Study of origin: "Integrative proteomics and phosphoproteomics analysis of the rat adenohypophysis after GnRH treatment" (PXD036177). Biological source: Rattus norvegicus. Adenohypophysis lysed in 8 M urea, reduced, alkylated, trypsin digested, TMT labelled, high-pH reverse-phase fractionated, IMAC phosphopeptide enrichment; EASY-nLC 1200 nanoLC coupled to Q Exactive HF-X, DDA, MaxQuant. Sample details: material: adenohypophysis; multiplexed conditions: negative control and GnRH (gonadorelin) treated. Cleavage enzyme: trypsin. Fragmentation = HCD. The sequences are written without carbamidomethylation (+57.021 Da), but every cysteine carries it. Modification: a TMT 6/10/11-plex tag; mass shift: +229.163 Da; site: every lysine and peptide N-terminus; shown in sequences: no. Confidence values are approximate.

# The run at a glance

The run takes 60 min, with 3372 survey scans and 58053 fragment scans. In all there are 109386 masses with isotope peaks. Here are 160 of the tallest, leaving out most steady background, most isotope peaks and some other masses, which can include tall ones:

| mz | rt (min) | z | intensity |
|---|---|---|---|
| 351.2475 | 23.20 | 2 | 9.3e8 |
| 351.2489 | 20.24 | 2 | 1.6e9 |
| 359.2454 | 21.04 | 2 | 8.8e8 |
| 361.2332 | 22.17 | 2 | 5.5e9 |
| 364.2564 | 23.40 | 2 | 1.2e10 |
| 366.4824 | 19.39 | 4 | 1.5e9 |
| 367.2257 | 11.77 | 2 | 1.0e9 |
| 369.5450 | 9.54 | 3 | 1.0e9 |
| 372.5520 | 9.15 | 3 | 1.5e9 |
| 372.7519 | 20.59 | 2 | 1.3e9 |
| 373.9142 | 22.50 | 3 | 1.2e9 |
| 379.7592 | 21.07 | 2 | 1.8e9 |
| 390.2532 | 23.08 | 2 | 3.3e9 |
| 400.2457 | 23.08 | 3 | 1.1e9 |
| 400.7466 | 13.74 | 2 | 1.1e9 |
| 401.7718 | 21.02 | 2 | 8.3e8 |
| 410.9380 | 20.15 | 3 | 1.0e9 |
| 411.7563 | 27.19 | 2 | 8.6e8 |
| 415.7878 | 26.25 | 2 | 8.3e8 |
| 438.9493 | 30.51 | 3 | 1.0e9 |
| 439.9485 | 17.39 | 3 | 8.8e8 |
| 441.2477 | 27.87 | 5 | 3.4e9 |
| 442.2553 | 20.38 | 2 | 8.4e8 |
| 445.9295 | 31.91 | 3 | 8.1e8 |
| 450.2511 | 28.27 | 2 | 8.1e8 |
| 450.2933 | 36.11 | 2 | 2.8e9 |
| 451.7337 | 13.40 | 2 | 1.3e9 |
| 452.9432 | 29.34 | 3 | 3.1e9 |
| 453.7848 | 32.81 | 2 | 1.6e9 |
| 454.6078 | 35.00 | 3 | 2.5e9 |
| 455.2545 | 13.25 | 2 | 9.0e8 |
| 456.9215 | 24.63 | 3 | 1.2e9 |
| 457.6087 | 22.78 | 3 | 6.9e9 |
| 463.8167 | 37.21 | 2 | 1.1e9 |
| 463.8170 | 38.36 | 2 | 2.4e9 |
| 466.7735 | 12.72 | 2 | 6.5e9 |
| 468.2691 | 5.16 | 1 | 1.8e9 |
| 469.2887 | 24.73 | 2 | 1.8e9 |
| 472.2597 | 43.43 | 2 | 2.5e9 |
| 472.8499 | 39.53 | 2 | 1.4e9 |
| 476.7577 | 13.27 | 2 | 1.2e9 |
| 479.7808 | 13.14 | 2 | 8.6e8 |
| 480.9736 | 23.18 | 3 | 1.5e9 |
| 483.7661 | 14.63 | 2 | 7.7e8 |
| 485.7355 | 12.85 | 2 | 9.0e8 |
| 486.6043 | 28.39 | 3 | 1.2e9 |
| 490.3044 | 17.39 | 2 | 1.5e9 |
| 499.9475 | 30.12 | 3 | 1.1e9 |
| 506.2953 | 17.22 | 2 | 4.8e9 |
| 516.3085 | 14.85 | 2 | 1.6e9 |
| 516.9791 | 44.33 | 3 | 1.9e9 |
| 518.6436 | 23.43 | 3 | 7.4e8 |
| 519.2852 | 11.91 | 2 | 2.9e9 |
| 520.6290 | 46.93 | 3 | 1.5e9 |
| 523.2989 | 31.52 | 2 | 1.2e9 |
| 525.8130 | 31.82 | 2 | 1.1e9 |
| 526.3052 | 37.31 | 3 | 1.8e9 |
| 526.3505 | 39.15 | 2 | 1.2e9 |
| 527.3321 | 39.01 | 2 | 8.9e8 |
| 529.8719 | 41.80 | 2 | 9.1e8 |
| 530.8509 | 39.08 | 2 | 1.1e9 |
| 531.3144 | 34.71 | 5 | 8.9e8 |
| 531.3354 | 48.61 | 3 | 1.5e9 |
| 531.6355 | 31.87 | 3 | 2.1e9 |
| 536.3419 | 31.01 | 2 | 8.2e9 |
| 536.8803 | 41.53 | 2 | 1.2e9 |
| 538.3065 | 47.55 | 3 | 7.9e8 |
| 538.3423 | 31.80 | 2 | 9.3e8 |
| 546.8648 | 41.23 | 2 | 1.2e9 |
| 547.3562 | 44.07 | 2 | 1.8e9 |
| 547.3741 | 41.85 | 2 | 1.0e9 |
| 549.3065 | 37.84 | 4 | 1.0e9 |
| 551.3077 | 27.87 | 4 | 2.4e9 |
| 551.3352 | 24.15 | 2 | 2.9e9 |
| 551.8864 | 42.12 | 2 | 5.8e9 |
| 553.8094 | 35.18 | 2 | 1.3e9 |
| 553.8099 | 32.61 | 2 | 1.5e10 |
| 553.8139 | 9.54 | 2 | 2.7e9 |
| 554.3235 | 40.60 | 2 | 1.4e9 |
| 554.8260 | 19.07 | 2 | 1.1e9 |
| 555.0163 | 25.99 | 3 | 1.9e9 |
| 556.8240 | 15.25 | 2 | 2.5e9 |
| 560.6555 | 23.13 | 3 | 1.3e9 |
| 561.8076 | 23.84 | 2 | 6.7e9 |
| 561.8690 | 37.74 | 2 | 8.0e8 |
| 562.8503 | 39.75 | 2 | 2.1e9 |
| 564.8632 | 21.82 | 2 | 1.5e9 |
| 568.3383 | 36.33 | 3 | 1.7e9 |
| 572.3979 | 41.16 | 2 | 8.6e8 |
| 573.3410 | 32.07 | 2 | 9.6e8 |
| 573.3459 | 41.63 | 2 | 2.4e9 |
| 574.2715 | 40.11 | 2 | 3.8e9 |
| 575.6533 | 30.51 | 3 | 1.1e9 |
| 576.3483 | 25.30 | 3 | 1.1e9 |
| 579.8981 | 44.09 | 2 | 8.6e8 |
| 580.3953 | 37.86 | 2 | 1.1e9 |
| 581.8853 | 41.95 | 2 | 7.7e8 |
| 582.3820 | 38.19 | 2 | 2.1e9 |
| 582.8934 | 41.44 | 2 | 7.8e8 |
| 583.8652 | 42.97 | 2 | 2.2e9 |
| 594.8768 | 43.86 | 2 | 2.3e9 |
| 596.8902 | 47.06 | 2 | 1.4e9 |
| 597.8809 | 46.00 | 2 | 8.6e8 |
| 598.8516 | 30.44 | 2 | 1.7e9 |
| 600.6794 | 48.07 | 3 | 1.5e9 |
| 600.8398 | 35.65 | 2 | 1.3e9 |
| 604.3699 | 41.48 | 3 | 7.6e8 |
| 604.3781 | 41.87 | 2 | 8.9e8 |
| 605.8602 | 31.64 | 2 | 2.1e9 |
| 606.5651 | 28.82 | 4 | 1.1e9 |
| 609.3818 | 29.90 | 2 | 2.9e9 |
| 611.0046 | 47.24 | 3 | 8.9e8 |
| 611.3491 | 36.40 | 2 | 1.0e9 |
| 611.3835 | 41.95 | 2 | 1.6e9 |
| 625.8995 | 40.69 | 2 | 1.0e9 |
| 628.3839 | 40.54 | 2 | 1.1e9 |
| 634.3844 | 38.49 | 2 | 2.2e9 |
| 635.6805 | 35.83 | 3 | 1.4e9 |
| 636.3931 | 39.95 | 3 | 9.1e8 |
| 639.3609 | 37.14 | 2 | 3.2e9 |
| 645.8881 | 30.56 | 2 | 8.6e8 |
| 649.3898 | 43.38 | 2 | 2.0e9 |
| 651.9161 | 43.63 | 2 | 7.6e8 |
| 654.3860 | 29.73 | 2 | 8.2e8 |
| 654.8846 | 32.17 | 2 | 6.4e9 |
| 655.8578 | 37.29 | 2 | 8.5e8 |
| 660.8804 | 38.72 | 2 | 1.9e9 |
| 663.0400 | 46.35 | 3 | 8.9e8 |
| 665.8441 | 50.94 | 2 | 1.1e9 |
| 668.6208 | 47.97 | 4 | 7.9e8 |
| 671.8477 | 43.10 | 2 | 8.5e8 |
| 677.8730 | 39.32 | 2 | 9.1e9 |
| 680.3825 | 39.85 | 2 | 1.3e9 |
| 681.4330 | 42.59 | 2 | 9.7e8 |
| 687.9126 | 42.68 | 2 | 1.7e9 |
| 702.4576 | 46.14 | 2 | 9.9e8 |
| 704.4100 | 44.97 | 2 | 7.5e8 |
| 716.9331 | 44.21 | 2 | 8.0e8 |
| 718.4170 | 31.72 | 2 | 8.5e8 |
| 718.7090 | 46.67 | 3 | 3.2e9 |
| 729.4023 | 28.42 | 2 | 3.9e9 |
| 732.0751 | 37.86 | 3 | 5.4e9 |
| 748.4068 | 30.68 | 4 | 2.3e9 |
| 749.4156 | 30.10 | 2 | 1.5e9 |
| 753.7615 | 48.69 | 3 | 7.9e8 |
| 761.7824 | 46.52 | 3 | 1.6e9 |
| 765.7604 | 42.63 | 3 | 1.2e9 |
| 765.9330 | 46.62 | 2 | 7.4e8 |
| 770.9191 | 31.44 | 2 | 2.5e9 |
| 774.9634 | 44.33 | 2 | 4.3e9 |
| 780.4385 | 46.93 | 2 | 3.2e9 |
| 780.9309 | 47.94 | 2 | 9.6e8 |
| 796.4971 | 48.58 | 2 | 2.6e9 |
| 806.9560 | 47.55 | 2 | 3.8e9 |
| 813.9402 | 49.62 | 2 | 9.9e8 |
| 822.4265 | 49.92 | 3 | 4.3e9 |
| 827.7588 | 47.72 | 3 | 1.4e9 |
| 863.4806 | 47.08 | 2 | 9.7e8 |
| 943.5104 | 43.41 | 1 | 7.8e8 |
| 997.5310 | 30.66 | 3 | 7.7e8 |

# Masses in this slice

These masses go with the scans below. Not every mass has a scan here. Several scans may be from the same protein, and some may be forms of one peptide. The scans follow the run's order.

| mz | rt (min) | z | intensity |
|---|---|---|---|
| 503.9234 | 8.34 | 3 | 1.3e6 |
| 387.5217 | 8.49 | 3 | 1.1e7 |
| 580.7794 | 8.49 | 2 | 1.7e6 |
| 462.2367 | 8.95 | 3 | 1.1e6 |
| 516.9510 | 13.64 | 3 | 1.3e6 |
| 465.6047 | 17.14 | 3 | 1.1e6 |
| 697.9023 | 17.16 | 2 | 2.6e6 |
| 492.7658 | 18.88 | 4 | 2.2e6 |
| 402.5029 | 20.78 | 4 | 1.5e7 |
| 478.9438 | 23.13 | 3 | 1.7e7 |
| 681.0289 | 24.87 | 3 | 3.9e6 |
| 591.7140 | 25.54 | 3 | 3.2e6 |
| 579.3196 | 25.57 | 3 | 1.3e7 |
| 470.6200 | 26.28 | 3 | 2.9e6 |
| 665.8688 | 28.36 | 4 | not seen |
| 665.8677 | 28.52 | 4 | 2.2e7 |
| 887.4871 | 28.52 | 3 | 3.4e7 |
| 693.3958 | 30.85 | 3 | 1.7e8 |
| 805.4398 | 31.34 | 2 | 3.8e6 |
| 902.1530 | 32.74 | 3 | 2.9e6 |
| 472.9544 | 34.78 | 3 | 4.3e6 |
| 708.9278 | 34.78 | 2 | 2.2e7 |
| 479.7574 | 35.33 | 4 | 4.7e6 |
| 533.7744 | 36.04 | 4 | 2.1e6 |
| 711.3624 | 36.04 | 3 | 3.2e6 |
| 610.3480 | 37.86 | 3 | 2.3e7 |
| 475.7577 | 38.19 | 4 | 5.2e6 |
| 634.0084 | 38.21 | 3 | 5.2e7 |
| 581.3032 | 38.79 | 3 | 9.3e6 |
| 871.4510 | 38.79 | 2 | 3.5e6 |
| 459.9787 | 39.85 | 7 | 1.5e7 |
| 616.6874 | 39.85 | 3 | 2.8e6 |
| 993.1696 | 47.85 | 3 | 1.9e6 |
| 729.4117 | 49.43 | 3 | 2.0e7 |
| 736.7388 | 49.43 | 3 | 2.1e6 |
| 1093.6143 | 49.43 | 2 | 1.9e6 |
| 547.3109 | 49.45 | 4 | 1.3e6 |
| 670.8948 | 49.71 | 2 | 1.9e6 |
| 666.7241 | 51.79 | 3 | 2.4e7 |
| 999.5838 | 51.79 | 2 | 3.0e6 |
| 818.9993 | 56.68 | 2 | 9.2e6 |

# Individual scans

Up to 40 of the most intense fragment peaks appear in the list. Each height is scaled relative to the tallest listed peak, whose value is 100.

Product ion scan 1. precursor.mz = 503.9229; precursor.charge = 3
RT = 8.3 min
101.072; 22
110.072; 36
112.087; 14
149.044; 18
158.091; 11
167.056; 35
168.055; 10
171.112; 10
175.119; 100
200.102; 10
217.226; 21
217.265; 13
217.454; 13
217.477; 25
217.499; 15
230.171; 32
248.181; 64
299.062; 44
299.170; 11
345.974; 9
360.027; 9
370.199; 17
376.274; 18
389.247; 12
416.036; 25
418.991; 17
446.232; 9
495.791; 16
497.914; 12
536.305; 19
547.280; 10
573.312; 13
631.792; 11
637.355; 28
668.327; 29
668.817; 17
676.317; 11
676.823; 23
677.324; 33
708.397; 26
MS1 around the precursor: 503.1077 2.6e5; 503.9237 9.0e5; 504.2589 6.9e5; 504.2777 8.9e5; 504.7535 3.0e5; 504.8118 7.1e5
Ion assignments: nothing assigned
Peptide: none found

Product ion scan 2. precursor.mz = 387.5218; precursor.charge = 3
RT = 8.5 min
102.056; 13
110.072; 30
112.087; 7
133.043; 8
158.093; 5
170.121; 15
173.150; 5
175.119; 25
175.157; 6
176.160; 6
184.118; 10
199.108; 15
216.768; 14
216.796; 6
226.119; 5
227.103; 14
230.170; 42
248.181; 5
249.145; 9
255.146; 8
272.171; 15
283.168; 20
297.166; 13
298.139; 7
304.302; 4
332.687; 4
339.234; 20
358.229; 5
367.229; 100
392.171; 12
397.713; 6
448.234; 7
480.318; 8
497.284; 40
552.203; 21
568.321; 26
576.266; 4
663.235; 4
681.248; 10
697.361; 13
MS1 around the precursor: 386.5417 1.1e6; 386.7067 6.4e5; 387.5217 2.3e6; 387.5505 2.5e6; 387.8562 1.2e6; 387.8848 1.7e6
Ion assignments: 175.119 y1 +R, 392.171 y3 +GC, 552.203 y4 +C, 681.248 y5 +E, 367.229 b1 +H, 184.118 b1++, 480.318 b2 +L, 158.093 y1-NH3, 663.235 y5-H2O, 339.234 a1, 102.056 imm E, 110.072 imm H, 112.087 imm R-NH3, 133.043 imm C(cam), 230.170 cleaved tag
Peptide: HLECGCR [0.99]
Protein: Slit homolog 3 protein (Slit3, O88280)

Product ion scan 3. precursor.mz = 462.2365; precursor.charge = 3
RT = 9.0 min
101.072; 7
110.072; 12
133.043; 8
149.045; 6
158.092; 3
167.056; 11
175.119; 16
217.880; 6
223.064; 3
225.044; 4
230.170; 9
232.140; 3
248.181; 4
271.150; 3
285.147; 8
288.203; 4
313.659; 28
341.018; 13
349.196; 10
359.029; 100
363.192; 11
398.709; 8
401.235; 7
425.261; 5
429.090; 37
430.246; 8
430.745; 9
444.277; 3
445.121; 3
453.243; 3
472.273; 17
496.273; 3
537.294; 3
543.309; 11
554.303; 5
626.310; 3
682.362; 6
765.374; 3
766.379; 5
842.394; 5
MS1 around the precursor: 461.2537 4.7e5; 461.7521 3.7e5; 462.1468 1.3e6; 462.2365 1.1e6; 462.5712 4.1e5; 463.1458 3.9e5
Ion assignments: 175.119 y1 +R, 288.203 y2 +L, 425.261 y3 +H, 554.303 y4 +E, 682.362 y5 +Q, 842.394 y6 +C, 401.235 b2 +GN, 472.273 b3 +A, 543.309 b4 +A, 158.092 y1-NH3, 444.277 a3, 101.072 imm Q, 110.072 imm H, 133.043 imm C(cam), 230.170 cleaved tag
Peptide: GNAACQEHLR [0.99]
Protein: Bifunctional glutamate/proline--tRNA ligase (Eprs1, A0A8I6GJ92)

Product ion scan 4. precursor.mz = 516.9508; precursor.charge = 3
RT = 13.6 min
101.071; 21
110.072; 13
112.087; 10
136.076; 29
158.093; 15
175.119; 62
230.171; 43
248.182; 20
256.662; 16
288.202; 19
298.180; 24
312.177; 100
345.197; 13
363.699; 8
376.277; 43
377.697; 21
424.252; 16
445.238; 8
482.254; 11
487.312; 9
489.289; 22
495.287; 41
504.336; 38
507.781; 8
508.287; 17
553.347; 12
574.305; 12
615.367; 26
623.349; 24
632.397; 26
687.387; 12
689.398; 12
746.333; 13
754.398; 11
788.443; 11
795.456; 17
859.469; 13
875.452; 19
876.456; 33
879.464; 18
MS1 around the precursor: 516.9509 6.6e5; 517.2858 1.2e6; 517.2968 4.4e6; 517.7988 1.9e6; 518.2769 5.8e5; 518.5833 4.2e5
Ion assignments: 376.277 y1 +K, 504.336 y2 +Q, 632.397 y3 +Q, 795.456 y4 +Y, 424.252 b2 +GH, 495.287 b3 +A, 623.349 b4 +Q, 312.177 b4++, 754.398 b5 +M, 377.697 b5++, 487.312 y2-NH3, 615.367 y3-NH3, 101.071 imm Q, 110.072 imm H, 136.076 imm Y, 230.171 cleaved tag
Peptide: GHAQMYQQK [0.99]
Protein: Adhesion G protein-coupled receptor F5 (Adgrf5, Q9WVT0)

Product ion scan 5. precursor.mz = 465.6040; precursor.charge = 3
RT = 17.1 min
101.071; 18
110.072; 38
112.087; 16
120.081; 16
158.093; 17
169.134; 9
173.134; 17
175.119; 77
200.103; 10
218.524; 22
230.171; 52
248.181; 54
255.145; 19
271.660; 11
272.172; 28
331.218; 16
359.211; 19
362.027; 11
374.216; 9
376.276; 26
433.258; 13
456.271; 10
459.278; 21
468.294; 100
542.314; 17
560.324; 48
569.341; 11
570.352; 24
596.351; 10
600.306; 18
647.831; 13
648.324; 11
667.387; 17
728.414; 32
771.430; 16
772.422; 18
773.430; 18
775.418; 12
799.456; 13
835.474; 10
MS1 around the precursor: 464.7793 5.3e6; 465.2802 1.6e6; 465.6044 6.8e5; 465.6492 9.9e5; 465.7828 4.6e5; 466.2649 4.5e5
Ion assignments: 175.119 y1 +R, 272.172 y2 +P, 468.294 y4 +PV, 596.351 y5 +Q, 667.387 y6 +A, 835.474 y8 +PA, 331.218 b1 +T, 459.278 b2 +Q, 560.324 b3 +T, 728.414 b5 +PA, 799.456 b6 +A, 158.093 y1-NH3, 255.145 y2-NH3, 542.314 b3-H2O, 200.103 internal-AQ, 101.071 imm Q, 112.087 imm R-NH3, 230.171 cleaved tag
Peptide: TQTPAAQPVPR [0.99]
Protein: Parafibromin (Cdc73, Q4V8C8)

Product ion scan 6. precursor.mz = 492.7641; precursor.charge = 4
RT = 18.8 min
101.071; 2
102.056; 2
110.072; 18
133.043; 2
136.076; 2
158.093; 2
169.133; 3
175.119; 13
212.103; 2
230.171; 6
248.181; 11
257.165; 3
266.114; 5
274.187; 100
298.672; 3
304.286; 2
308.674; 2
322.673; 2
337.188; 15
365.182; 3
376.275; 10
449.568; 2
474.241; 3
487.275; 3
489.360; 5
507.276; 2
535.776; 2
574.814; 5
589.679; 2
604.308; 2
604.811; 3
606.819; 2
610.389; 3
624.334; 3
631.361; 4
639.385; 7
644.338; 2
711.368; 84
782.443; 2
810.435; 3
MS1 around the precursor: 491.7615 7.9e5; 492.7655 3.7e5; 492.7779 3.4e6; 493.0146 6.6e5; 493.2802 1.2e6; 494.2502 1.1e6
Ion assignments: 376.275 y1 +K, 489.360 y2 +L, 487.275 b2 +QE, 624.334 b3 +H, 101.071 imm Q, 102.056 imm E, 110.072 imm H, 133.043 imm C(cam), 230.171 cleaved tag
Peptide: QEHCTQLESHLK [0.90]
Protein: Early endosome antigen 1 (Eea1, A0A8I6AIN6)

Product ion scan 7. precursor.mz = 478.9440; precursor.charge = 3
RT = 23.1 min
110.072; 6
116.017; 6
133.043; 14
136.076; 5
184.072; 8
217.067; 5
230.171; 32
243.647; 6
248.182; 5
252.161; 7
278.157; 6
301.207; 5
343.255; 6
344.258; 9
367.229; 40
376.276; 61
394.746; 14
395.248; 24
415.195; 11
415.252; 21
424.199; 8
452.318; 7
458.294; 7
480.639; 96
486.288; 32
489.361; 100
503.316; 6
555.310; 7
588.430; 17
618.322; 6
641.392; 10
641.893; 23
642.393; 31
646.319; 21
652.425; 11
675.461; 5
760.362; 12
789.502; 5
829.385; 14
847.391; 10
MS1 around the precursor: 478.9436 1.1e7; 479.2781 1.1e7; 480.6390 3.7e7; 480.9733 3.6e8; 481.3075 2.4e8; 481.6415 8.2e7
Ion assignments: 376.276 y1 +K, 489.361 y2 +I, 588.430 y3 +V, 675.461 y4 +S, 789.502 y5 +N, 301.207 b1 +A, 415.252 b2 +N, 486.288 b3 +A, 646.319 b4 +C, 760.362 b5 +N, 847.391 b6 +S, 829.385 b6-H2O, 458.294 a3, 618.322 a4, 133.043 imm C(cam), 230.171 cleaved tag
Peptide: ANACNSVIK [0.99]
Protein: Sarcoplasmic/endoplasmic reticulum calcium ATPase 2 (Atp2a2, P11507)

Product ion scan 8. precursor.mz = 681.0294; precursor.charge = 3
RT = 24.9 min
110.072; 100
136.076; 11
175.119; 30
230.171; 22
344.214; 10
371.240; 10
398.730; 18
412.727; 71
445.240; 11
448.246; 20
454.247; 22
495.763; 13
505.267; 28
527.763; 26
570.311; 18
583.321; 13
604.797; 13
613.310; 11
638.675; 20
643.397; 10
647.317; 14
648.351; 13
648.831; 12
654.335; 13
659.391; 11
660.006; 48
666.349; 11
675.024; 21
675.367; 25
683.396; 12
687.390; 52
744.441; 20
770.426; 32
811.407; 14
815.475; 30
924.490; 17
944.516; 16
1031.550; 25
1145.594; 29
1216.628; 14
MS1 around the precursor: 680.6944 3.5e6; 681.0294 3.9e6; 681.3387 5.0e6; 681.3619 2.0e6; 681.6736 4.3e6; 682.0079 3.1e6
Ion assignments: 175.119 y1 +R, 744.441 y6, 815.475 y7 +A, 944.516 y8 +E, 1031.550 y9 +S, 1145.594 y10 +N, 1216.628 y11 +A, 687.390 b4, 412.727 b5++ +H, 448.246 b6++ +A, 505.267 b7++ +N, 613.310 b9++ +SE, 604.797 b9-NH3++, 659.391 a4, 675.024 prec-NH3+++, 110.072 imm H, 230.171 cleaved tag
Peptide: LQSEHANSEATINQLR via the M+1 peak [0.99]
Protein: Early endosome antigen 1 (Eea1, A0A8I6AIN6)

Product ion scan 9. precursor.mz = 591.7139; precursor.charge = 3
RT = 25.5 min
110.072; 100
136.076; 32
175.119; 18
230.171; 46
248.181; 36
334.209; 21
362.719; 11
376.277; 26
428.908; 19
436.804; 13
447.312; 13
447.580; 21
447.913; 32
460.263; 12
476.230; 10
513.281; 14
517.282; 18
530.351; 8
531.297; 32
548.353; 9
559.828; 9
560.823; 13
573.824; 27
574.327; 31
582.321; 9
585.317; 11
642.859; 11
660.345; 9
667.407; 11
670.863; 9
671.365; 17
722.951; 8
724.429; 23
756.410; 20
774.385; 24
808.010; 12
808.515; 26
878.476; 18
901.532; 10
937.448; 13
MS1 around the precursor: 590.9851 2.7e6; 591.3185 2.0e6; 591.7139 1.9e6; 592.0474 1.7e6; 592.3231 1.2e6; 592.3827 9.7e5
Ion assignments: 376.277 y1 +K, 901.532 y6, 722.951 y9++ +VSK, 436.804 b4++, 230.171 cleaved tag
Peptide: VVSKPINSNK [0.70]
Protein: DENN domain containing 4C (Dennd4c, A0ABK0L1E9), if the peptide is right

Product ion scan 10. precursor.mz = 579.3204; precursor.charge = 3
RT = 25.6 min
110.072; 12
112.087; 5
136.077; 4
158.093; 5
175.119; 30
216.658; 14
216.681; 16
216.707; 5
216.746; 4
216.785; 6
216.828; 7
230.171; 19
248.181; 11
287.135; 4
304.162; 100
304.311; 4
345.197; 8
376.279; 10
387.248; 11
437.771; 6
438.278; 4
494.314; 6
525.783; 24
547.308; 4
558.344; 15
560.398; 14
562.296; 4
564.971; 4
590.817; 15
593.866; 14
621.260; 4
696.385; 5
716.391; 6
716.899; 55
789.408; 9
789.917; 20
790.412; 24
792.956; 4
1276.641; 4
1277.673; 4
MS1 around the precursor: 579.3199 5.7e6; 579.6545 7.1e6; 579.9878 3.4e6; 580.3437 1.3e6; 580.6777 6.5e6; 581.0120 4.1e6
Ion assignments: 175.119 y1 +R, 304.162 y2 +E, 621.260 y5 +AMD, 696.385 y10++, 345.197 b1 +D, 387.248 b3++ +KA, 437.771 b4++ +T, 494.314 b5++ +L, 558.344 b6++ +Q, 593.866 b7++ +A, 716.899 b9++ +MD, 158.093 y1-NH3, 287.135 y2-NH3, 112.087 imm R-NH3, 230.171 cleaved tag
Peptide: DKATLQAMDER [0.99]
Protein: Kynurenine--oxoglutarate transaminase 1 (Kyat1, Q08415)

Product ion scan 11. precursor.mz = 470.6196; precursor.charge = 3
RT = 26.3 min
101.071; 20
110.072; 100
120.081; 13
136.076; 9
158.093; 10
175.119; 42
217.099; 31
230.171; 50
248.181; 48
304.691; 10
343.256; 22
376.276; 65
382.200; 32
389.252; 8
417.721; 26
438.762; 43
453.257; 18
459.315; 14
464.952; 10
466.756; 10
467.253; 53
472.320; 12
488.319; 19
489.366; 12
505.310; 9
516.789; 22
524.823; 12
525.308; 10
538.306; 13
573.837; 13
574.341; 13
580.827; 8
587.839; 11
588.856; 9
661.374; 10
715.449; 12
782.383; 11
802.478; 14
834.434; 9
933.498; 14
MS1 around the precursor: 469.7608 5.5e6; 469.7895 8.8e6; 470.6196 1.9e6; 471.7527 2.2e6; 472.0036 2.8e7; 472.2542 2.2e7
Ion assignments: 175.119 y1 +R, 389.252 y3 +TL, 488.319 y4 +V, 715.449 y6 +NI, 802.478 y7 +S, 343.256 b1 +I, 304.691 b3++ +QH, 158.093 y1-NH3, 453.257 b6-NH3++, 464.952 prec-NH3+++, 101.071 imm Q, 110.072 imm H, 230.171 cleaved tag
Peptide: IQHSNIVTLR [0.99]
Protein: PAN2-PAN3 deadenylation complex subunit PAN3 (Pan3, A0ABK0L940)

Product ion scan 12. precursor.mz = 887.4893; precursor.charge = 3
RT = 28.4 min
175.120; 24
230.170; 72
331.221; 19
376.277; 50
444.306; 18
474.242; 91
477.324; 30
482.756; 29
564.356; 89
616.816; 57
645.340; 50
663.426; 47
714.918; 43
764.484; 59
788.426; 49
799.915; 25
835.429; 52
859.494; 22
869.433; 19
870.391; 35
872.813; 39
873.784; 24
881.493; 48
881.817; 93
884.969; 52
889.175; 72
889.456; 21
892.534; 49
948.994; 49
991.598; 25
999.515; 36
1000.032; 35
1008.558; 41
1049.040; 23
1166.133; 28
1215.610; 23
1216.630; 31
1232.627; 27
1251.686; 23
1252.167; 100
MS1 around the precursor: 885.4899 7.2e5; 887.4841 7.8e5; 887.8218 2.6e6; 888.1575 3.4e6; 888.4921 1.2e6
Ion assignments: 376.277 y1 +K, 477.324 y2 +T, 564.356 y3 +S, 663.426 y4 +V, 892.534 y6 +QT, 991.598 y7 +V, 714.918 y12++, 1008.558 y17++, 331.221 b1 +T, 645.340 b4 +GQE, 482.756 b6++ +YR, 1232.627 b9 +PGN, 616.816 b9++, 799.915 b13++, 835.429 b14++ +A, 884.969 b15++ +V, 948.994 b16++ +Q, 999.515 b17++ +T, 1049.040 b18++ +V, 474.242 b6-NH3++, 1215.610 b9-NH3, 881.493 prec-H2O+++, 881.817 prec-NH3+++, 230.170 cleaved tag
Peptide: TGQEYRPGNPPTAAVQTVSTK [0.99]
Protein: Bifunctional glutamate/proline--tRNA ligase (Eprs1, A0A8I6GJ92)

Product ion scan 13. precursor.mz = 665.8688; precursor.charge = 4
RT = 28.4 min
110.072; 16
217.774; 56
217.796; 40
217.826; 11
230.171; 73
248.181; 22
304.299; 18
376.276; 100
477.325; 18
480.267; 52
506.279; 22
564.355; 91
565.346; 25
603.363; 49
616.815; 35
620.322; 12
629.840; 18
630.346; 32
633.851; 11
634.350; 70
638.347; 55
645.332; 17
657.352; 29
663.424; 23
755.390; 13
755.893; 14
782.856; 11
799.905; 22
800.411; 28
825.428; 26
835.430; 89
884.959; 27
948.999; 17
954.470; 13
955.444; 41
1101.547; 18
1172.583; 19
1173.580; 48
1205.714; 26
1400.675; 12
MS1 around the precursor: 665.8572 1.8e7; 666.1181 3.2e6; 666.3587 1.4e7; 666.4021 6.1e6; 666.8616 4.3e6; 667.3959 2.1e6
The same neutral mass as scan 12, in a different charge state and at about the same time. Recurring here: scan 12's b13++, b14++, b15++, b16++, y1, y2, y3 and y4.
Ion assignments: 376.276 y1 +K, 477.325 y2 +T, 564.355 y3 +S, 663.424 y4 +V, 645.332 b4, 616.815 b9++, 799.905 b13++, 835.430 b14++ +A, 884.959 b15++ +V, 948.999 b16++ +Q, 1101.547 b8-NH3, 755.390 b12-H2O++, 230.171 cleaved tag, 755.893 b12-H2O++ isotope, 800.411 b13++ isotope
Peptide: TGQEYRPGNPPTAAVQTVSTK [0.99]
Protein: Bifunctional glutamate/proline--tRNA ligase (Eprs1, A0A8I6GJ92)

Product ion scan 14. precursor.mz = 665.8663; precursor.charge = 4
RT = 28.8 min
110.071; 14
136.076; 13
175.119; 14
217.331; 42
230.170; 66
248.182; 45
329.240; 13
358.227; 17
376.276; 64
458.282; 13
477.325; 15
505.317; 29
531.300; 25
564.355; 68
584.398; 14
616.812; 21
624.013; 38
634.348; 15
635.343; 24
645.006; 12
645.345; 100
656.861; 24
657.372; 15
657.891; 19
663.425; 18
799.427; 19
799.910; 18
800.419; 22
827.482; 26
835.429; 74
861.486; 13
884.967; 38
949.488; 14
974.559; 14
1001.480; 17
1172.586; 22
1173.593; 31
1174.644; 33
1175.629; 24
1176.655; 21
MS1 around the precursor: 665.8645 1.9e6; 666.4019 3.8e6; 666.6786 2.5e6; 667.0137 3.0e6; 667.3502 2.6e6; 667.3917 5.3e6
Same neutral mass as scan 12, in a different charge state and at about the same time. The peaks in common include scan 12's b9++, b13++, b14++, b15++, y1, y2, y3 and y4.
Ion assignments: 376.276 y1 +K, 477.325 y2 +T, 564.355 y3 +S, 663.425 y4 +V, 645.345 b4, 616.812 b9++, 799.910 b13++, 835.429 b14++ +A, 884.967 b15++ +V, 136.076 imm Y, 230.170 cleaved tag, 800.419 b13++ isotope
Peptide: TGQEYRPGNPPTAAVQTVSTK [0.90]
Protein: Bifunctional glutamate/proline--tRNA ligase (Eprs1, A0A8I6GJ92)

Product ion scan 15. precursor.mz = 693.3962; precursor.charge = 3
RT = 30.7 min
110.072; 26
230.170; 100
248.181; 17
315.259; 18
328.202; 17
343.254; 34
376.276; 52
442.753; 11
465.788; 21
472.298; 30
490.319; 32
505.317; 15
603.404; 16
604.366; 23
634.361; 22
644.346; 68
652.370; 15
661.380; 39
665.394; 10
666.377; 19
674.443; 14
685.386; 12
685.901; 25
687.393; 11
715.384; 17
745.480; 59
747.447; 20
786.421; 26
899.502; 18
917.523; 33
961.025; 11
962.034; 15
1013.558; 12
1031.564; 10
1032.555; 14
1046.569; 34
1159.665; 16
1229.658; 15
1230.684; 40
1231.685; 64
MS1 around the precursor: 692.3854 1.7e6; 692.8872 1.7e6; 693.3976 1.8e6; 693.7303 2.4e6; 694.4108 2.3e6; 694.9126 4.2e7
Ion assignments: 376.276 y1 +K, 505.317 y2 +E, 634.361 y3 +E, 747.447 y4 +L, 442.753 y5++ +H, 465.788 b4++, 666.377 b7++ +YTH, 687.393 prec-H2O+++, 110.072 imm H, 230.170 cleaved tag
Peptide: KDLDYTHLEEK [0.99]
Protein: Early endosome antigen 1 (Eea1, A0A8I6AIN6)

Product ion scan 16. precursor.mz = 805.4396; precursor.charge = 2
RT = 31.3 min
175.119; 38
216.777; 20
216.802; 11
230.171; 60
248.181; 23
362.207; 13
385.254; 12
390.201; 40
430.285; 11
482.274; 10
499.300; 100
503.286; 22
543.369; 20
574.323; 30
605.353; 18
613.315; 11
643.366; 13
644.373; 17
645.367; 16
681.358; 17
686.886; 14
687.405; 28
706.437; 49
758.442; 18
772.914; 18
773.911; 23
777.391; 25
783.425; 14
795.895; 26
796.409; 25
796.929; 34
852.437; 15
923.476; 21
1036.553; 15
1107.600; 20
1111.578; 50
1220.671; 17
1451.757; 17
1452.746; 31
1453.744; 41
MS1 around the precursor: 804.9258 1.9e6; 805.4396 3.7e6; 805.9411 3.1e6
Ion assignments: 175.119 y1 +R, 385.254 y3 +PL, 499.300 y4 +N, 852.437 y7 +THD, 923.476 y8 +A, 1036.553 y9 +L, 1107.600 y10 +A, 1220.671 y11 +L, 390.201 b1 +C, 503.286 b2 +L, 574.323 b3 +A, 687.405 b4 +L, 758.442 b5 +A, 1111.578 b8 +THD, 613.315 b9++ +N, 482.274 y4-NH3, 362.207 a1, 796.929 prec-NH3++, 230.171 cleaved tag
Peptide: CLALATHDNPLR [0.99]
Protein: Sarcoplasmic/endoplasmic reticulum calcium ATPase 2 (Atp2a2, P11507)

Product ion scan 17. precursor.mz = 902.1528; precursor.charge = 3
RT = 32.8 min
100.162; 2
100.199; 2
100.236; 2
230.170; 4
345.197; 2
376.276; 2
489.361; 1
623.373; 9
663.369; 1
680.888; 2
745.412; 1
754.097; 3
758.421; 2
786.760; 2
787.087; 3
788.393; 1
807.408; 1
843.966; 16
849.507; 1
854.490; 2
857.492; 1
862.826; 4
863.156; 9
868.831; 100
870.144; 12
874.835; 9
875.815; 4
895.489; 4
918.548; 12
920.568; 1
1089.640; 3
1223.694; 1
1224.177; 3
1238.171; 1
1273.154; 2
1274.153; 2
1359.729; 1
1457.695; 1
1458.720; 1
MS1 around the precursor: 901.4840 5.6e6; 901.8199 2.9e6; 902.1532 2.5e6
Ion assignments: nothing assigned
Peptide: unassigned

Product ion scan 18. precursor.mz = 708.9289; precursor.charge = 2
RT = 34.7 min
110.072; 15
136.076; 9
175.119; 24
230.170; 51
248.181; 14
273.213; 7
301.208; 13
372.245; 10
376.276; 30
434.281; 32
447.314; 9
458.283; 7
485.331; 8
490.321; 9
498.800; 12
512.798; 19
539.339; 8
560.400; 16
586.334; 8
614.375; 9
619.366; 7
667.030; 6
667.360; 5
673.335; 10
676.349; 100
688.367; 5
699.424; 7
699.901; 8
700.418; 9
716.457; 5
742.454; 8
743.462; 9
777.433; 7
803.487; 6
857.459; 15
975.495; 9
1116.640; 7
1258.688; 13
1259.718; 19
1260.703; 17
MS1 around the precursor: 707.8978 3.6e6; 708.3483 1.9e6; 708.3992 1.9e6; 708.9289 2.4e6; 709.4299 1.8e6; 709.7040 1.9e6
Ion assignments: 376.276 y1 +K, 447.314 y2 +A, 560.400 y3 +L, 803.487 y5 +QD, 1116.640 y8 +ALE, 301.208 b1 +A, 372.245 b2 +A, 485.331 b3 +L, 614.375 b4 +E, 857.459 b6 +QD, 273.213 a1, 700.418 prec-NH3++, 230.170 cleaved tag
Peptide: AALEQDLAK [0.99]
Protein: Early endosome antigen 1 (Eea1, A0A8I6AIN6)

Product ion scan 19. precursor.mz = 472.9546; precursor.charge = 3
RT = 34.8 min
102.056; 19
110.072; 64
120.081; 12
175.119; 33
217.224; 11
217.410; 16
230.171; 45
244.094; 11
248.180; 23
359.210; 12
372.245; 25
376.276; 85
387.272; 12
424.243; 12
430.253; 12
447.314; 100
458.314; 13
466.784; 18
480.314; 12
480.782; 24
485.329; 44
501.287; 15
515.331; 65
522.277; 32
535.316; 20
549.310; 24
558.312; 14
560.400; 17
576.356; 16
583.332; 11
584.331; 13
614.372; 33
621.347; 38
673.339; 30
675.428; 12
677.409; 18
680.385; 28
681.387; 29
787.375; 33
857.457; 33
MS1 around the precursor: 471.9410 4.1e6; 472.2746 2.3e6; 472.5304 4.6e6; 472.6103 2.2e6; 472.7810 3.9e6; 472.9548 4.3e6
Same neutral mass as scan 18, in a different charge state and at about the same time. Shared peaks include that scan's b2, b3, b4, b6, y1, y2 and y3.
Ion assignments: 376.276 y1 +K, 447.314 y2 +A, 560.400 y3 +L, 675.428 y4 +D, 372.245 b2 +AA, 485.329 b3 +L, 614.372 b4 +E, 857.457 b6 +QD, 102.056 imm E, 230.171 cleaved tag
Peptide: AALEQDLAK [0.99]
Protein: Early endosome antigen 1 (Eea1, A0A8I6AIN6)

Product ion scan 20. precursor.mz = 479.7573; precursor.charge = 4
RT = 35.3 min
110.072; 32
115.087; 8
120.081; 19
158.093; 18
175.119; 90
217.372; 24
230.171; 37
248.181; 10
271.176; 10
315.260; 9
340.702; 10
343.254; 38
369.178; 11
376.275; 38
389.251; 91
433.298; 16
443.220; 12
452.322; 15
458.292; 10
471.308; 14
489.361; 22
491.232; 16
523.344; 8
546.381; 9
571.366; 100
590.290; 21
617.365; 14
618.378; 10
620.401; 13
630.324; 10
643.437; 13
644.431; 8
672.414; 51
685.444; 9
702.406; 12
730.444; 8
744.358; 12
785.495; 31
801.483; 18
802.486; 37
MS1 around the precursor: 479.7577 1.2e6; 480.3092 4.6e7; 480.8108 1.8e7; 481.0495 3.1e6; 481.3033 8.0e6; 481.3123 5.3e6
Ion assignments: 376.275 y1 +K, 489.361 y2 +L, 443.220 b5++, 110.072 imm H, 230.171 cleaved tag
Peptide: HEELM[Oxidation]LGDPCLK [0.75]
Protein: Bifunctional glutamate/proline--tRNA ligase (Eprs1, A0A8I6GJ92), if the peptide is right

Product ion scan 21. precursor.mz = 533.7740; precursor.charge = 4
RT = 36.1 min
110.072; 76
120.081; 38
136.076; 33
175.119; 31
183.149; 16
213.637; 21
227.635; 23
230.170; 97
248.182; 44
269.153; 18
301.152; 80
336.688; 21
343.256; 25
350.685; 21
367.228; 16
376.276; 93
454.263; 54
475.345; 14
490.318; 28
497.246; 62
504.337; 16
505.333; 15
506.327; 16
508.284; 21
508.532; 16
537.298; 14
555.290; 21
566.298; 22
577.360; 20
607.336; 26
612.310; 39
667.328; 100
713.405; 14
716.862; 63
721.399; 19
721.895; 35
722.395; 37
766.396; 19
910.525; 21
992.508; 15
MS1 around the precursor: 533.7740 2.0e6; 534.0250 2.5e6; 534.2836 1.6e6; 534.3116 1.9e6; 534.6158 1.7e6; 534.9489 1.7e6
Ion assignments: 376.276 y1 +K, 504.337 y2 +Q, 566.298 y7++, 667.328 y9++ +SD, 716.862 y10++ +V, 766.396 y11++ +V, 454.263 b2 +SH, 227.635 b2++, 301.152 b3++ +M[Oxidation], 350.685 b4++ +V, 537.298 b3-CH4SO, 110.072 imm H, 120.081 imm F, 230.170 cleaved tag
Peptide: SHM[Oxidation]VVSDTLEDFQK, carrying a sodium ion in place of a proton (+21.982 Da) at an undetermined site [0.90]
Protein: Bifunctional glutamate/proline--tRNA ligase (Eprs1, A0A8I6GJ92)

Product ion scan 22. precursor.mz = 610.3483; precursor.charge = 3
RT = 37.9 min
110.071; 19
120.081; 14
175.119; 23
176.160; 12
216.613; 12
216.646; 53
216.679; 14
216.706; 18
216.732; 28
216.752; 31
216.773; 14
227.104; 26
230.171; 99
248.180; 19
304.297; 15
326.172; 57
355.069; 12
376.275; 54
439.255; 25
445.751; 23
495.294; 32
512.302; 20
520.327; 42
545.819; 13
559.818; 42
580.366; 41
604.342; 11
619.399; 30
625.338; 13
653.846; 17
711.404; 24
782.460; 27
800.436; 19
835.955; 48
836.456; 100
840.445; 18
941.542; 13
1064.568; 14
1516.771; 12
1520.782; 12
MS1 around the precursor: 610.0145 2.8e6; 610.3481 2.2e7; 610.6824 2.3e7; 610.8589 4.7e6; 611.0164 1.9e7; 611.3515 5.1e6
Ion assignments: 376.275 y1 +K, 580.366 y3 +GF, 711.404 y4 +M, 840.445 y5 +E, 495.294 b4++, 559.818 b5++ +E, 625.338 b6++ +M, 653.846 b7++ +G, 1064.568 y7-H2O, 604.342 prec-H2O+++, 120.081 imm F, 230.171 cleaved tag
Peptide: CKLEEMGFK [0.99]
Protein: Septin-11 (Septin11, B3GNI6)

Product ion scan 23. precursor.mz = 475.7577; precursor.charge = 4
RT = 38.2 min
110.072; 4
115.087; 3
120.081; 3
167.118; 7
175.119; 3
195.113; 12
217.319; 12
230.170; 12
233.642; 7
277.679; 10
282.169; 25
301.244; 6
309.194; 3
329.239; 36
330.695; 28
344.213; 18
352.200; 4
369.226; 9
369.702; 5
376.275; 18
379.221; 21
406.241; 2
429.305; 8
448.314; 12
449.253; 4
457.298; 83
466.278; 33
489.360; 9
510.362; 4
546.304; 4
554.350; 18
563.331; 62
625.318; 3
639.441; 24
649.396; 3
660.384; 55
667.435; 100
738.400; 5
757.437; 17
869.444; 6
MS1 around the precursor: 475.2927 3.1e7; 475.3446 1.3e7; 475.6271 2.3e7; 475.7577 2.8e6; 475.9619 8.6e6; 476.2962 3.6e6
Ion assignments: 376.275 y1 +K, 489.360 y2 +L, 649.396 y3 +C, 625.318 b3 +HEE, 738.400 b4 +L, 369.702 b4++, 869.444 b5 +M, 110.072 imm H, 230.170 cleaved tag
Peptide: HEELMLGDPCLK [0.90]
Protein: Bifunctional glutamate/proline--tRNA ligase (Eprs1, A0A8I6GJ92)
Looks chimeric with: NLPLPPPPPPR (3+), giving 175.119 y1, 369.226 y3, 457.298 b2, 466.278 y4, 554.350 b3, 563.331 y5, 660.384 y6, 667.435 b4, 757.437 y7

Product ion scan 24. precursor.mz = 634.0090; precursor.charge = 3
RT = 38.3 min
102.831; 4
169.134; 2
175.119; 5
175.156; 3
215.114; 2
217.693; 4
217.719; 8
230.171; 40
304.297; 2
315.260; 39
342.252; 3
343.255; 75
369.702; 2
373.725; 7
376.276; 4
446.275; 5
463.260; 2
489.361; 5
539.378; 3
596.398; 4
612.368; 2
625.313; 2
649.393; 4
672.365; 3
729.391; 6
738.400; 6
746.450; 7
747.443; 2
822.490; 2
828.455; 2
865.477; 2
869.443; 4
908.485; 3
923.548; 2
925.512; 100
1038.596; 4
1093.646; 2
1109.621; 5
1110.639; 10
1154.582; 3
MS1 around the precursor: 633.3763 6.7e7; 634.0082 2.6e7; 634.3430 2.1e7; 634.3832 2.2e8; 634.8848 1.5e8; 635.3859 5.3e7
The same neutral mass as scan 23, at another charge and at about the same time. Shared peaks include scan 23's b3, b4, b4++, b5, y1, y2 and y3.
Ion assignments: 376.276 y1 +K, 489.361 y2 +L, 649.393 y3 +C, 746.450 y4 +P, 373.725 y4++, 625.313 b3 +HEE, 738.400 b4 +L, 369.702 b4++, 869.443 b5 +M, 1154.582 b8 +LGD, 230.171 cleaved tag
Peptide: HEELMLGDPCLK [0.90]
Protein: Bifunctional glutamate/proline--tRNA ligase (Eprs1, A0A8I6GJ92)
Looks chimeric with: IPVGPETLGR (2+), giving 175.119 y1, 446.275 y4, 539.378 b3, 596.398 b4, 672.365 y6, 729.391 y7, 822.490 b6, 828.455 y8, 923.548 b7, 925.512 y9, 1093.646 b9

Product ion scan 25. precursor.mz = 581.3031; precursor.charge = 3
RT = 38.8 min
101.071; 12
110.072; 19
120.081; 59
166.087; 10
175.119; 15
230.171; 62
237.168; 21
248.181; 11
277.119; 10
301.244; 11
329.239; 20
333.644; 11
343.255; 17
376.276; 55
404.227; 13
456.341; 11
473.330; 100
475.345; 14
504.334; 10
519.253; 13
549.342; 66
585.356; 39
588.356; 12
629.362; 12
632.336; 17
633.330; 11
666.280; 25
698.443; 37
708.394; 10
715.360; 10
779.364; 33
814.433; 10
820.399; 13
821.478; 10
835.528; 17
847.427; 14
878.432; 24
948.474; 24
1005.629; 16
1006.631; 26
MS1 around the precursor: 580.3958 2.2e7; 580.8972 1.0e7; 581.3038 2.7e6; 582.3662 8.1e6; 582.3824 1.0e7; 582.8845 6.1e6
Ion assignments: 376.276 y1 +K, 473.330 y2 +P, 237.168 y2++, 588.356 y3 +D, 666.280 b3 +M[Oxidation]CE, 779.364 b4 +I, 878.432 b5 +V, 814.433 b5-CH4SO, 120.081 imm F, 230.171 cleaved tag
Peptide: M[Oxidation]CEIVFEDPK [0.99]
Protein: Bifunctional glutamate/proline--tRNA ligase (Eprs1, A0A8I6GJ92)

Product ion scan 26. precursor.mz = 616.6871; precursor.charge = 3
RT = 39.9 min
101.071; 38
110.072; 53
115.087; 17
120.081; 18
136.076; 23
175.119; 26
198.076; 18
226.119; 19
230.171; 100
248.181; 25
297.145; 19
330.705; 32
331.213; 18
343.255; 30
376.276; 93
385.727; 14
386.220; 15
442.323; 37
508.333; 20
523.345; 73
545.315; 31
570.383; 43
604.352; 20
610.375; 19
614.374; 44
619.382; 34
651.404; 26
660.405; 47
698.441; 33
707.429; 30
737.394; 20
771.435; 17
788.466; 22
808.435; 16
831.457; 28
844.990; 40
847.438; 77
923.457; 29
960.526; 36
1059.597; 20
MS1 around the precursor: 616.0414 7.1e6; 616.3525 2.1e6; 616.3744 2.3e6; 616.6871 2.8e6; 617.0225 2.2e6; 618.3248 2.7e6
Ion assignments: nothing assigned
Peptide: not identified

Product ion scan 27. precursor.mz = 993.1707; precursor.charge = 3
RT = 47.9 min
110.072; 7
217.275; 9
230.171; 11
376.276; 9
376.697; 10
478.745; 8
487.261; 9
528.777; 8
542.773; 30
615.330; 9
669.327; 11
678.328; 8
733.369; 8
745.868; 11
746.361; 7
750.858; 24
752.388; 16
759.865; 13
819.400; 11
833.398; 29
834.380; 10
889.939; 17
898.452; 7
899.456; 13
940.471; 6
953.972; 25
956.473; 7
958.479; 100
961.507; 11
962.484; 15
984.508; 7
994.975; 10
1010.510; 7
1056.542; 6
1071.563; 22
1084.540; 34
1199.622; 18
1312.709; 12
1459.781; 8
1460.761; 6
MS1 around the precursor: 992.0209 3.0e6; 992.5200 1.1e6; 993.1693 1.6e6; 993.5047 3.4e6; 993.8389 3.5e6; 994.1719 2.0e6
Ion assignments: 733.369 y6, 958.479 y8 +PQ, 1071.563 y9 +L, 1199.622 y10 +Q, 1312.709 y11 +L, 1459.781 y12 +F, 615.330 b3 +EQQ, 752.388 b4 +H, 376.697 b4++, 899.456 b5 +F, 956.473 b6 +G, 478.745 b6++, 1084.540 b7 +Q, 542.773 b7++, 678.328 b10++ +PSS, 759.865 b11++ +Y, 833.398 b12++ +F, 889.939 b13++ +L, 953.972 b14++ +Q, 1010.510 b15++ +L, 940.471 y8-H2O, 669.327 b10-H2O++, 750.858 b11-H2O++, 1056.542 a7, 110.072 imm H, 230.171 cleaved tag
Peptide: EQQHFGQPSSYFLQLPQAMELNR [0.99]
Protein: Kynurenine--oxoglutarate transaminase 1 (Kyat1, Q08415)

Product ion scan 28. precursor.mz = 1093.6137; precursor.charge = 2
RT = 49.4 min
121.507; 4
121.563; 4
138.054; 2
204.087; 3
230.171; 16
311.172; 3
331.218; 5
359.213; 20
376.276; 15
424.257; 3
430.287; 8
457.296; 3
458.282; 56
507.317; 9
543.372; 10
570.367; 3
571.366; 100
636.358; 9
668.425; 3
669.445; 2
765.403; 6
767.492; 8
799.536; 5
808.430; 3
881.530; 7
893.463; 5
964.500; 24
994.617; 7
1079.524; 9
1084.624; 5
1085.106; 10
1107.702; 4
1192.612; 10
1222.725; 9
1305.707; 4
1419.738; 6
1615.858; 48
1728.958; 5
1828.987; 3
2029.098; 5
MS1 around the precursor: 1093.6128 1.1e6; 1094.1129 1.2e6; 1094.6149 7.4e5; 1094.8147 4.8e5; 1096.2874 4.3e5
Ion assignments: 376.276 y1 +K, 507.317 y2 +M, 636.358 y3 +E, 765.403 y4 +E, 893.463 y5 +Q, 964.500 y6 +A, 1079.524 y7 +D, 1192.612 y8 +L, 1305.707 y9 +I, 1419.738 y10 +N, 1615.858 y12 +PV, 808.430 y12++, 1728.958 y13 +I, 359.213 b1 +E, 458.282 b2 +V, 571.366 b3 +I, 668.425 b4 +P, 767.492 b5 +V, 881.530 b6 +N, 994.617 b7 +I, 1107.702 b8 +L, 1222.725 b9 +D, 331.218 a1, 430.287 a2, 543.372 a3, 1085.106 prec-NH3++, 311.172 internal-PVN, 424.257 internal-IPVN, 230.171 cleaved tag
Peptide: EVIPVNILDAQEEMK [0.99]
Protein: Bifunctional glutamate/proline--tRNA ligase (Eprs1, A0A8I6GJ92)

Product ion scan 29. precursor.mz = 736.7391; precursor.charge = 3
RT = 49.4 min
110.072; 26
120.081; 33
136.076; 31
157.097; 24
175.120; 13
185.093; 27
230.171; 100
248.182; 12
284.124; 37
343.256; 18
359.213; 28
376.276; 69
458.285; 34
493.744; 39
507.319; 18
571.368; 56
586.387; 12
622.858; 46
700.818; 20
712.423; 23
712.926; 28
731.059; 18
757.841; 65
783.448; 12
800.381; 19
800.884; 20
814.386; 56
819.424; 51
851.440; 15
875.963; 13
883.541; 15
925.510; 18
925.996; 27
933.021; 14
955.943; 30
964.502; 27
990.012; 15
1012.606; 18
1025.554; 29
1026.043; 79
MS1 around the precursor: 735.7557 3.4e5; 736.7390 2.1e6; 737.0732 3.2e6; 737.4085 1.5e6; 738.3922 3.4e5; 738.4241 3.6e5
Ion assignments: 376.276 y1 +K, 507.319 y2 +M, 964.502 y6, 819.424 y12++, 875.963 y13++ +I, 925.510 y14++ +V, 359.213 b1 +E, 458.285 b2 +V, 571.368 b3 +I, 731.059 prec-NH3+++, 230.171 cleaved tag
Peptide: EVIPVNILDAQEEMK and a sodium ion in place of a proton (+21.982 Da), position not fixed by the fragments [0.40]
Protein: Bifunctional glutamate/proline--tRNA ligase (Eprs1, A0A8I6GJ92), if the peptide is right

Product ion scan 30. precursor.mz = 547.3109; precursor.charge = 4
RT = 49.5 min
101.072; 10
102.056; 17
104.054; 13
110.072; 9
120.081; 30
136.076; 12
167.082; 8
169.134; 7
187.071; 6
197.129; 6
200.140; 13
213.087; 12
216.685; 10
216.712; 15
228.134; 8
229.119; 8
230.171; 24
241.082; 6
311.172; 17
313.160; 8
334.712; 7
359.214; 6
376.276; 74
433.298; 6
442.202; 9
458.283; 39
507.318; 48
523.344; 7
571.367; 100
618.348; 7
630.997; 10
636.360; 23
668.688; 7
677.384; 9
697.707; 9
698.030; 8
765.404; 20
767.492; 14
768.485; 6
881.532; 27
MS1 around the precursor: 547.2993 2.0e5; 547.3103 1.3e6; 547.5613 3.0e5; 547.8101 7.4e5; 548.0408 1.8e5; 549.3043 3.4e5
The same neutral mass as scan 28, at another charge and at about the same time. Recurring here: scan 28's b2, b3, b5, b6, y1, y2, y3 and y4.
Ion assignments: 376.276 y1 +K, 507.318 y2 +M, 636.360 y3 +E, 765.404 y4 +E, 359.214 b1 +E, 458.283 b2 +V, 571.367 b3 +I, 767.492 b5 +PV, 881.532 b6 +N, 618.348 y3-H2O, 169.134 internal-PV-CO, 187.071 internal-DA, 197.129 internal-PV, 200.140 internal-NI-CO, 228.134 internal-NI, 229.119 internal-LD, 311.172 internal-PVN, 101.072 imm Q, 102.056 imm E, 104.054 imm M, 230.171 cleaved tag
Peptide: EVIPVNILDAQEEMK [0.99]
Protein: Bifunctional glutamate/proline--tRNA ligase (Eprs1, A0A8I6GJ92)

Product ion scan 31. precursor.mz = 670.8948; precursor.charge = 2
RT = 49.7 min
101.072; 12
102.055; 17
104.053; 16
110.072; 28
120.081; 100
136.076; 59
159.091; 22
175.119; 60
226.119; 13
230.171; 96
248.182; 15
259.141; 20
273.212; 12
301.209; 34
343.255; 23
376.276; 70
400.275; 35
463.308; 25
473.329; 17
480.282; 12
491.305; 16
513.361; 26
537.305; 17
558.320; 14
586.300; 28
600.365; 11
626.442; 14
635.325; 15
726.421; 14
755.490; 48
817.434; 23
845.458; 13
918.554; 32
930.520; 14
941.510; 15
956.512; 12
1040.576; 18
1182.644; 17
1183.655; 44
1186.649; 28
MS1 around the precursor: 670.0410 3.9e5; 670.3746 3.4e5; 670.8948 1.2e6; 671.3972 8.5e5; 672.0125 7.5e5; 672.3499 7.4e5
Ion assignments: 175.119 y1 +R, 586.300 y4 +YFT, 941.510 y7 +ILE, 1040.576 y8 +V, 301.209 b1 +A, 400.275 b2 +V, 513.361 b3 +I, 626.442 b4 +L, 755.490 b5 +E, 918.554 b6 +Y, 259.141 y2-NH3, 273.212 a1, 102.055 imm E, 120.081 imm F, 136.076 imm Y, 230.171 cleaved tag
Peptide: AVILEYFTR [0.99]
Protein: Ribonuclease P protein subunit p29 (Pop4, Q5M882)

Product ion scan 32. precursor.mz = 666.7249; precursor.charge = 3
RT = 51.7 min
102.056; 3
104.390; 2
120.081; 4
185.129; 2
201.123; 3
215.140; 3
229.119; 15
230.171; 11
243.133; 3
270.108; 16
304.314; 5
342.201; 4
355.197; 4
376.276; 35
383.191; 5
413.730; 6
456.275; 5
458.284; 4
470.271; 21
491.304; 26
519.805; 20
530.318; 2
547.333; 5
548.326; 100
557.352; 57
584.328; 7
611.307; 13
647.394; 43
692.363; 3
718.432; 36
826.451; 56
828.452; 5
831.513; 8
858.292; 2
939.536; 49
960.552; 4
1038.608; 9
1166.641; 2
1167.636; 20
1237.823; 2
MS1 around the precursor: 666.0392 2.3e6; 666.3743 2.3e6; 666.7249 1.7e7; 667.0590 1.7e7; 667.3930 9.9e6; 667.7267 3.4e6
Ion assignments: 376.276 y1 +K, 491.304 y2 +D, 548.326 y3 +G, 647.394 y4 +V, 718.432 y5 +A, 831.513 y6 +I, 960.552 y7 +E, 530.318 y8++ +V, 458.284 b2 +DI, 557.352 b3 +V, 826.451 b6 +PGD, 939.536 b7 +I, 1038.608 b8 +V, 1167.636 b9 +E, 185.129 internal-IA, 201.123 internal-DI-CO, 215.140 internal-EI-CO, 229.119 internal-DI, 243.133 internal-EI, 270.108 internal-PGD, 342.201 internal-IVE, 383.191 internal-PGDI, 611.307 internal-PGDIVE, 102.056 imm E, 230.171 cleaved tag
Peptide: DIVPGDIVEIAVGDK [0.99]
Protein: Sarcoplasmic/endoplasmic reticulum calcium ATPase 2 (Atp2a2, P11507)

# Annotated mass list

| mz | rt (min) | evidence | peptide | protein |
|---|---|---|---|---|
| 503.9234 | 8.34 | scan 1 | not assigned | - |
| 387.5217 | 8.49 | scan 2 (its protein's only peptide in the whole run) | HLECGCR | Slit3 (rests on one peptide) |
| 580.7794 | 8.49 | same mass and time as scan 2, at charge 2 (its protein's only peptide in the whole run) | HLECGCR | Slit3 (rests on one peptide) |
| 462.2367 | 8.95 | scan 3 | GNAACQEHLR | Eprs1 |
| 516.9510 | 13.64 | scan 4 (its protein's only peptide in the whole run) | GHAQMYQQK | Adgrf5 (rests on one peptide) |
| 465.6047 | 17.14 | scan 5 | TQTPAAQPVPR | Cdc73 |
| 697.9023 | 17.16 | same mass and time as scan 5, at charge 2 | TQTPAAQPVPR | Cdc73 |
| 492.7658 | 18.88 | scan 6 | QEHCTQLESHLK | Eea1 |
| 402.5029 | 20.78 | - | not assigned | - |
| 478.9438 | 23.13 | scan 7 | ANACNSVIK | Atp2a2 |
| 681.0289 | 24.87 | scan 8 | LQSEHANSEATINQLR via the M+1 peak | Eea1 |
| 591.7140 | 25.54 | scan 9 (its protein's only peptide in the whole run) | VVSKPINSNK (uncertain) | Dennd4c, if the peptide is right (rests on one peptide) |
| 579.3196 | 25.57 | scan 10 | DKATLQAMDER | Kyat1 |
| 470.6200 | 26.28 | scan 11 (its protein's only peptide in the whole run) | IQHSNIVTLR | Pan3 (rests on one peptide) |
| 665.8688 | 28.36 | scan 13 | TGQEYRPGNPPTAAVQTVSTK | Eprs1 |
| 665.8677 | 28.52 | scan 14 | TGQEYRPGNPPTAAVQTVSTK | Eprs1 |
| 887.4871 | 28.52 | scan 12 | TGQEYRPGNPPTAAVQTVSTK | Eprs1 |
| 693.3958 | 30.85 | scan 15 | KDLDYTHLEEK | Eea1 |
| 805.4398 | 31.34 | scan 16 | CLALATHDNPLR | Atp2a2 |
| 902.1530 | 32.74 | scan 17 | not assigned | - |
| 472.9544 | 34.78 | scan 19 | AALEQDLAK | Eea1 |
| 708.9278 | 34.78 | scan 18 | AALEQDLAK | Eea1 |
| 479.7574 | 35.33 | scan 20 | HEELM[Oxidation]LGDPCLK (uncertain) | Eprs1, if the peptide is right |
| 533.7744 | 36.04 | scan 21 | SHM[Oxidation]VVSDTLEDFQK, carrying a sodium ion in place of a proton (+21.982 Da) at an undetermined site | Eprs1 |
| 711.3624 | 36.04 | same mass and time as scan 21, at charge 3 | SHM[Oxidation]VVSDTLEDFQK with a sodium ion in place of a proton (+21.982 Da); the site is not settled | Eprs1 |
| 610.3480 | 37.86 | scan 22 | CKLEEMGFK | Septin11 |
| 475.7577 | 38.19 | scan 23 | HEELMLGDPCLK | Eprs1 |
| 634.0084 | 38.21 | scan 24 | HEELMLGDPCLK | Eprs1 |
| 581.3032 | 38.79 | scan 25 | M[Oxidation]CEIVFEDPK | Eprs1 |
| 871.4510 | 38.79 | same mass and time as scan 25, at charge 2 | M[Oxidation]CEIVFEDPK | Eprs1 |
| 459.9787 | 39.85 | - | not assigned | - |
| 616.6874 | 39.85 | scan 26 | not assigned | - |
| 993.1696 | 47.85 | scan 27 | EQQHFGQPSSYFLQLPQAMELNR | Kyat1 |
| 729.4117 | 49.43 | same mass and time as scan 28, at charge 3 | EVIPVNILDAQEEMK | Eprs1 |
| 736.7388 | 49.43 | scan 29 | EVIPVNILDAQEEMK and a sodium ion in place of a proton (+21.982 Da), position not fixed by the fragments (only a guess) | Eprs1, if the peptide is right |
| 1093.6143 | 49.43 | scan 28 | EVIPVNILDAQEEMK | Eprs1 |
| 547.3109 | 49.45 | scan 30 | EVIPVNILDAQEEMK | Eprs1 |
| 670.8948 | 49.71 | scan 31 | AVILEYFTR | Pop4 |
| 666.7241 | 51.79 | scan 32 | DIVPGDIVEIAVGDK | Atp2a2 |
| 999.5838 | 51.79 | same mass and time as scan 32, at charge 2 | DIVPGDIVEIAVGDK | Atp2a2 |
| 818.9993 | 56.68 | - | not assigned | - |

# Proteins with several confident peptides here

- Scans 3, 12, 13, 14, 21, 23, 24, 25, 28 and 30: 6 peptides of Bifunctional glutamate/proline--tRNA ligase (Eprs1, A0A8I6GJ92). These scans cover residues 130-139, 521-535, 658-669, 802-822, 1258-1267 and 1429-1442 of its 1519 residues. Scans 20 and 29 may belong here too.
- Scans 6, 8, 15, 18 and 19: 4 peptides of Early endosome antigen 1 (Eea1, A0A8I6AIN6). These scans cover residues 405-420, 461-471, 848-859 and 1232-1240 of its 1558 residues.
- Scans 7, 16 and 32: 3 peptides of Sarcoplasmic/endoplasmic reticulum calcium ATPase 2 (Atp2a2, P11507). These scans cover residues 144-158, 468-476 and 560-571 of its 1043 residues.
- Scans 10 and 27: 2 peptides of Kynurenine--oxoglutarate transaminase 1 (Kyat1, Q08415). These scans cover residues 295-317 and 404-414 of its 423 residues.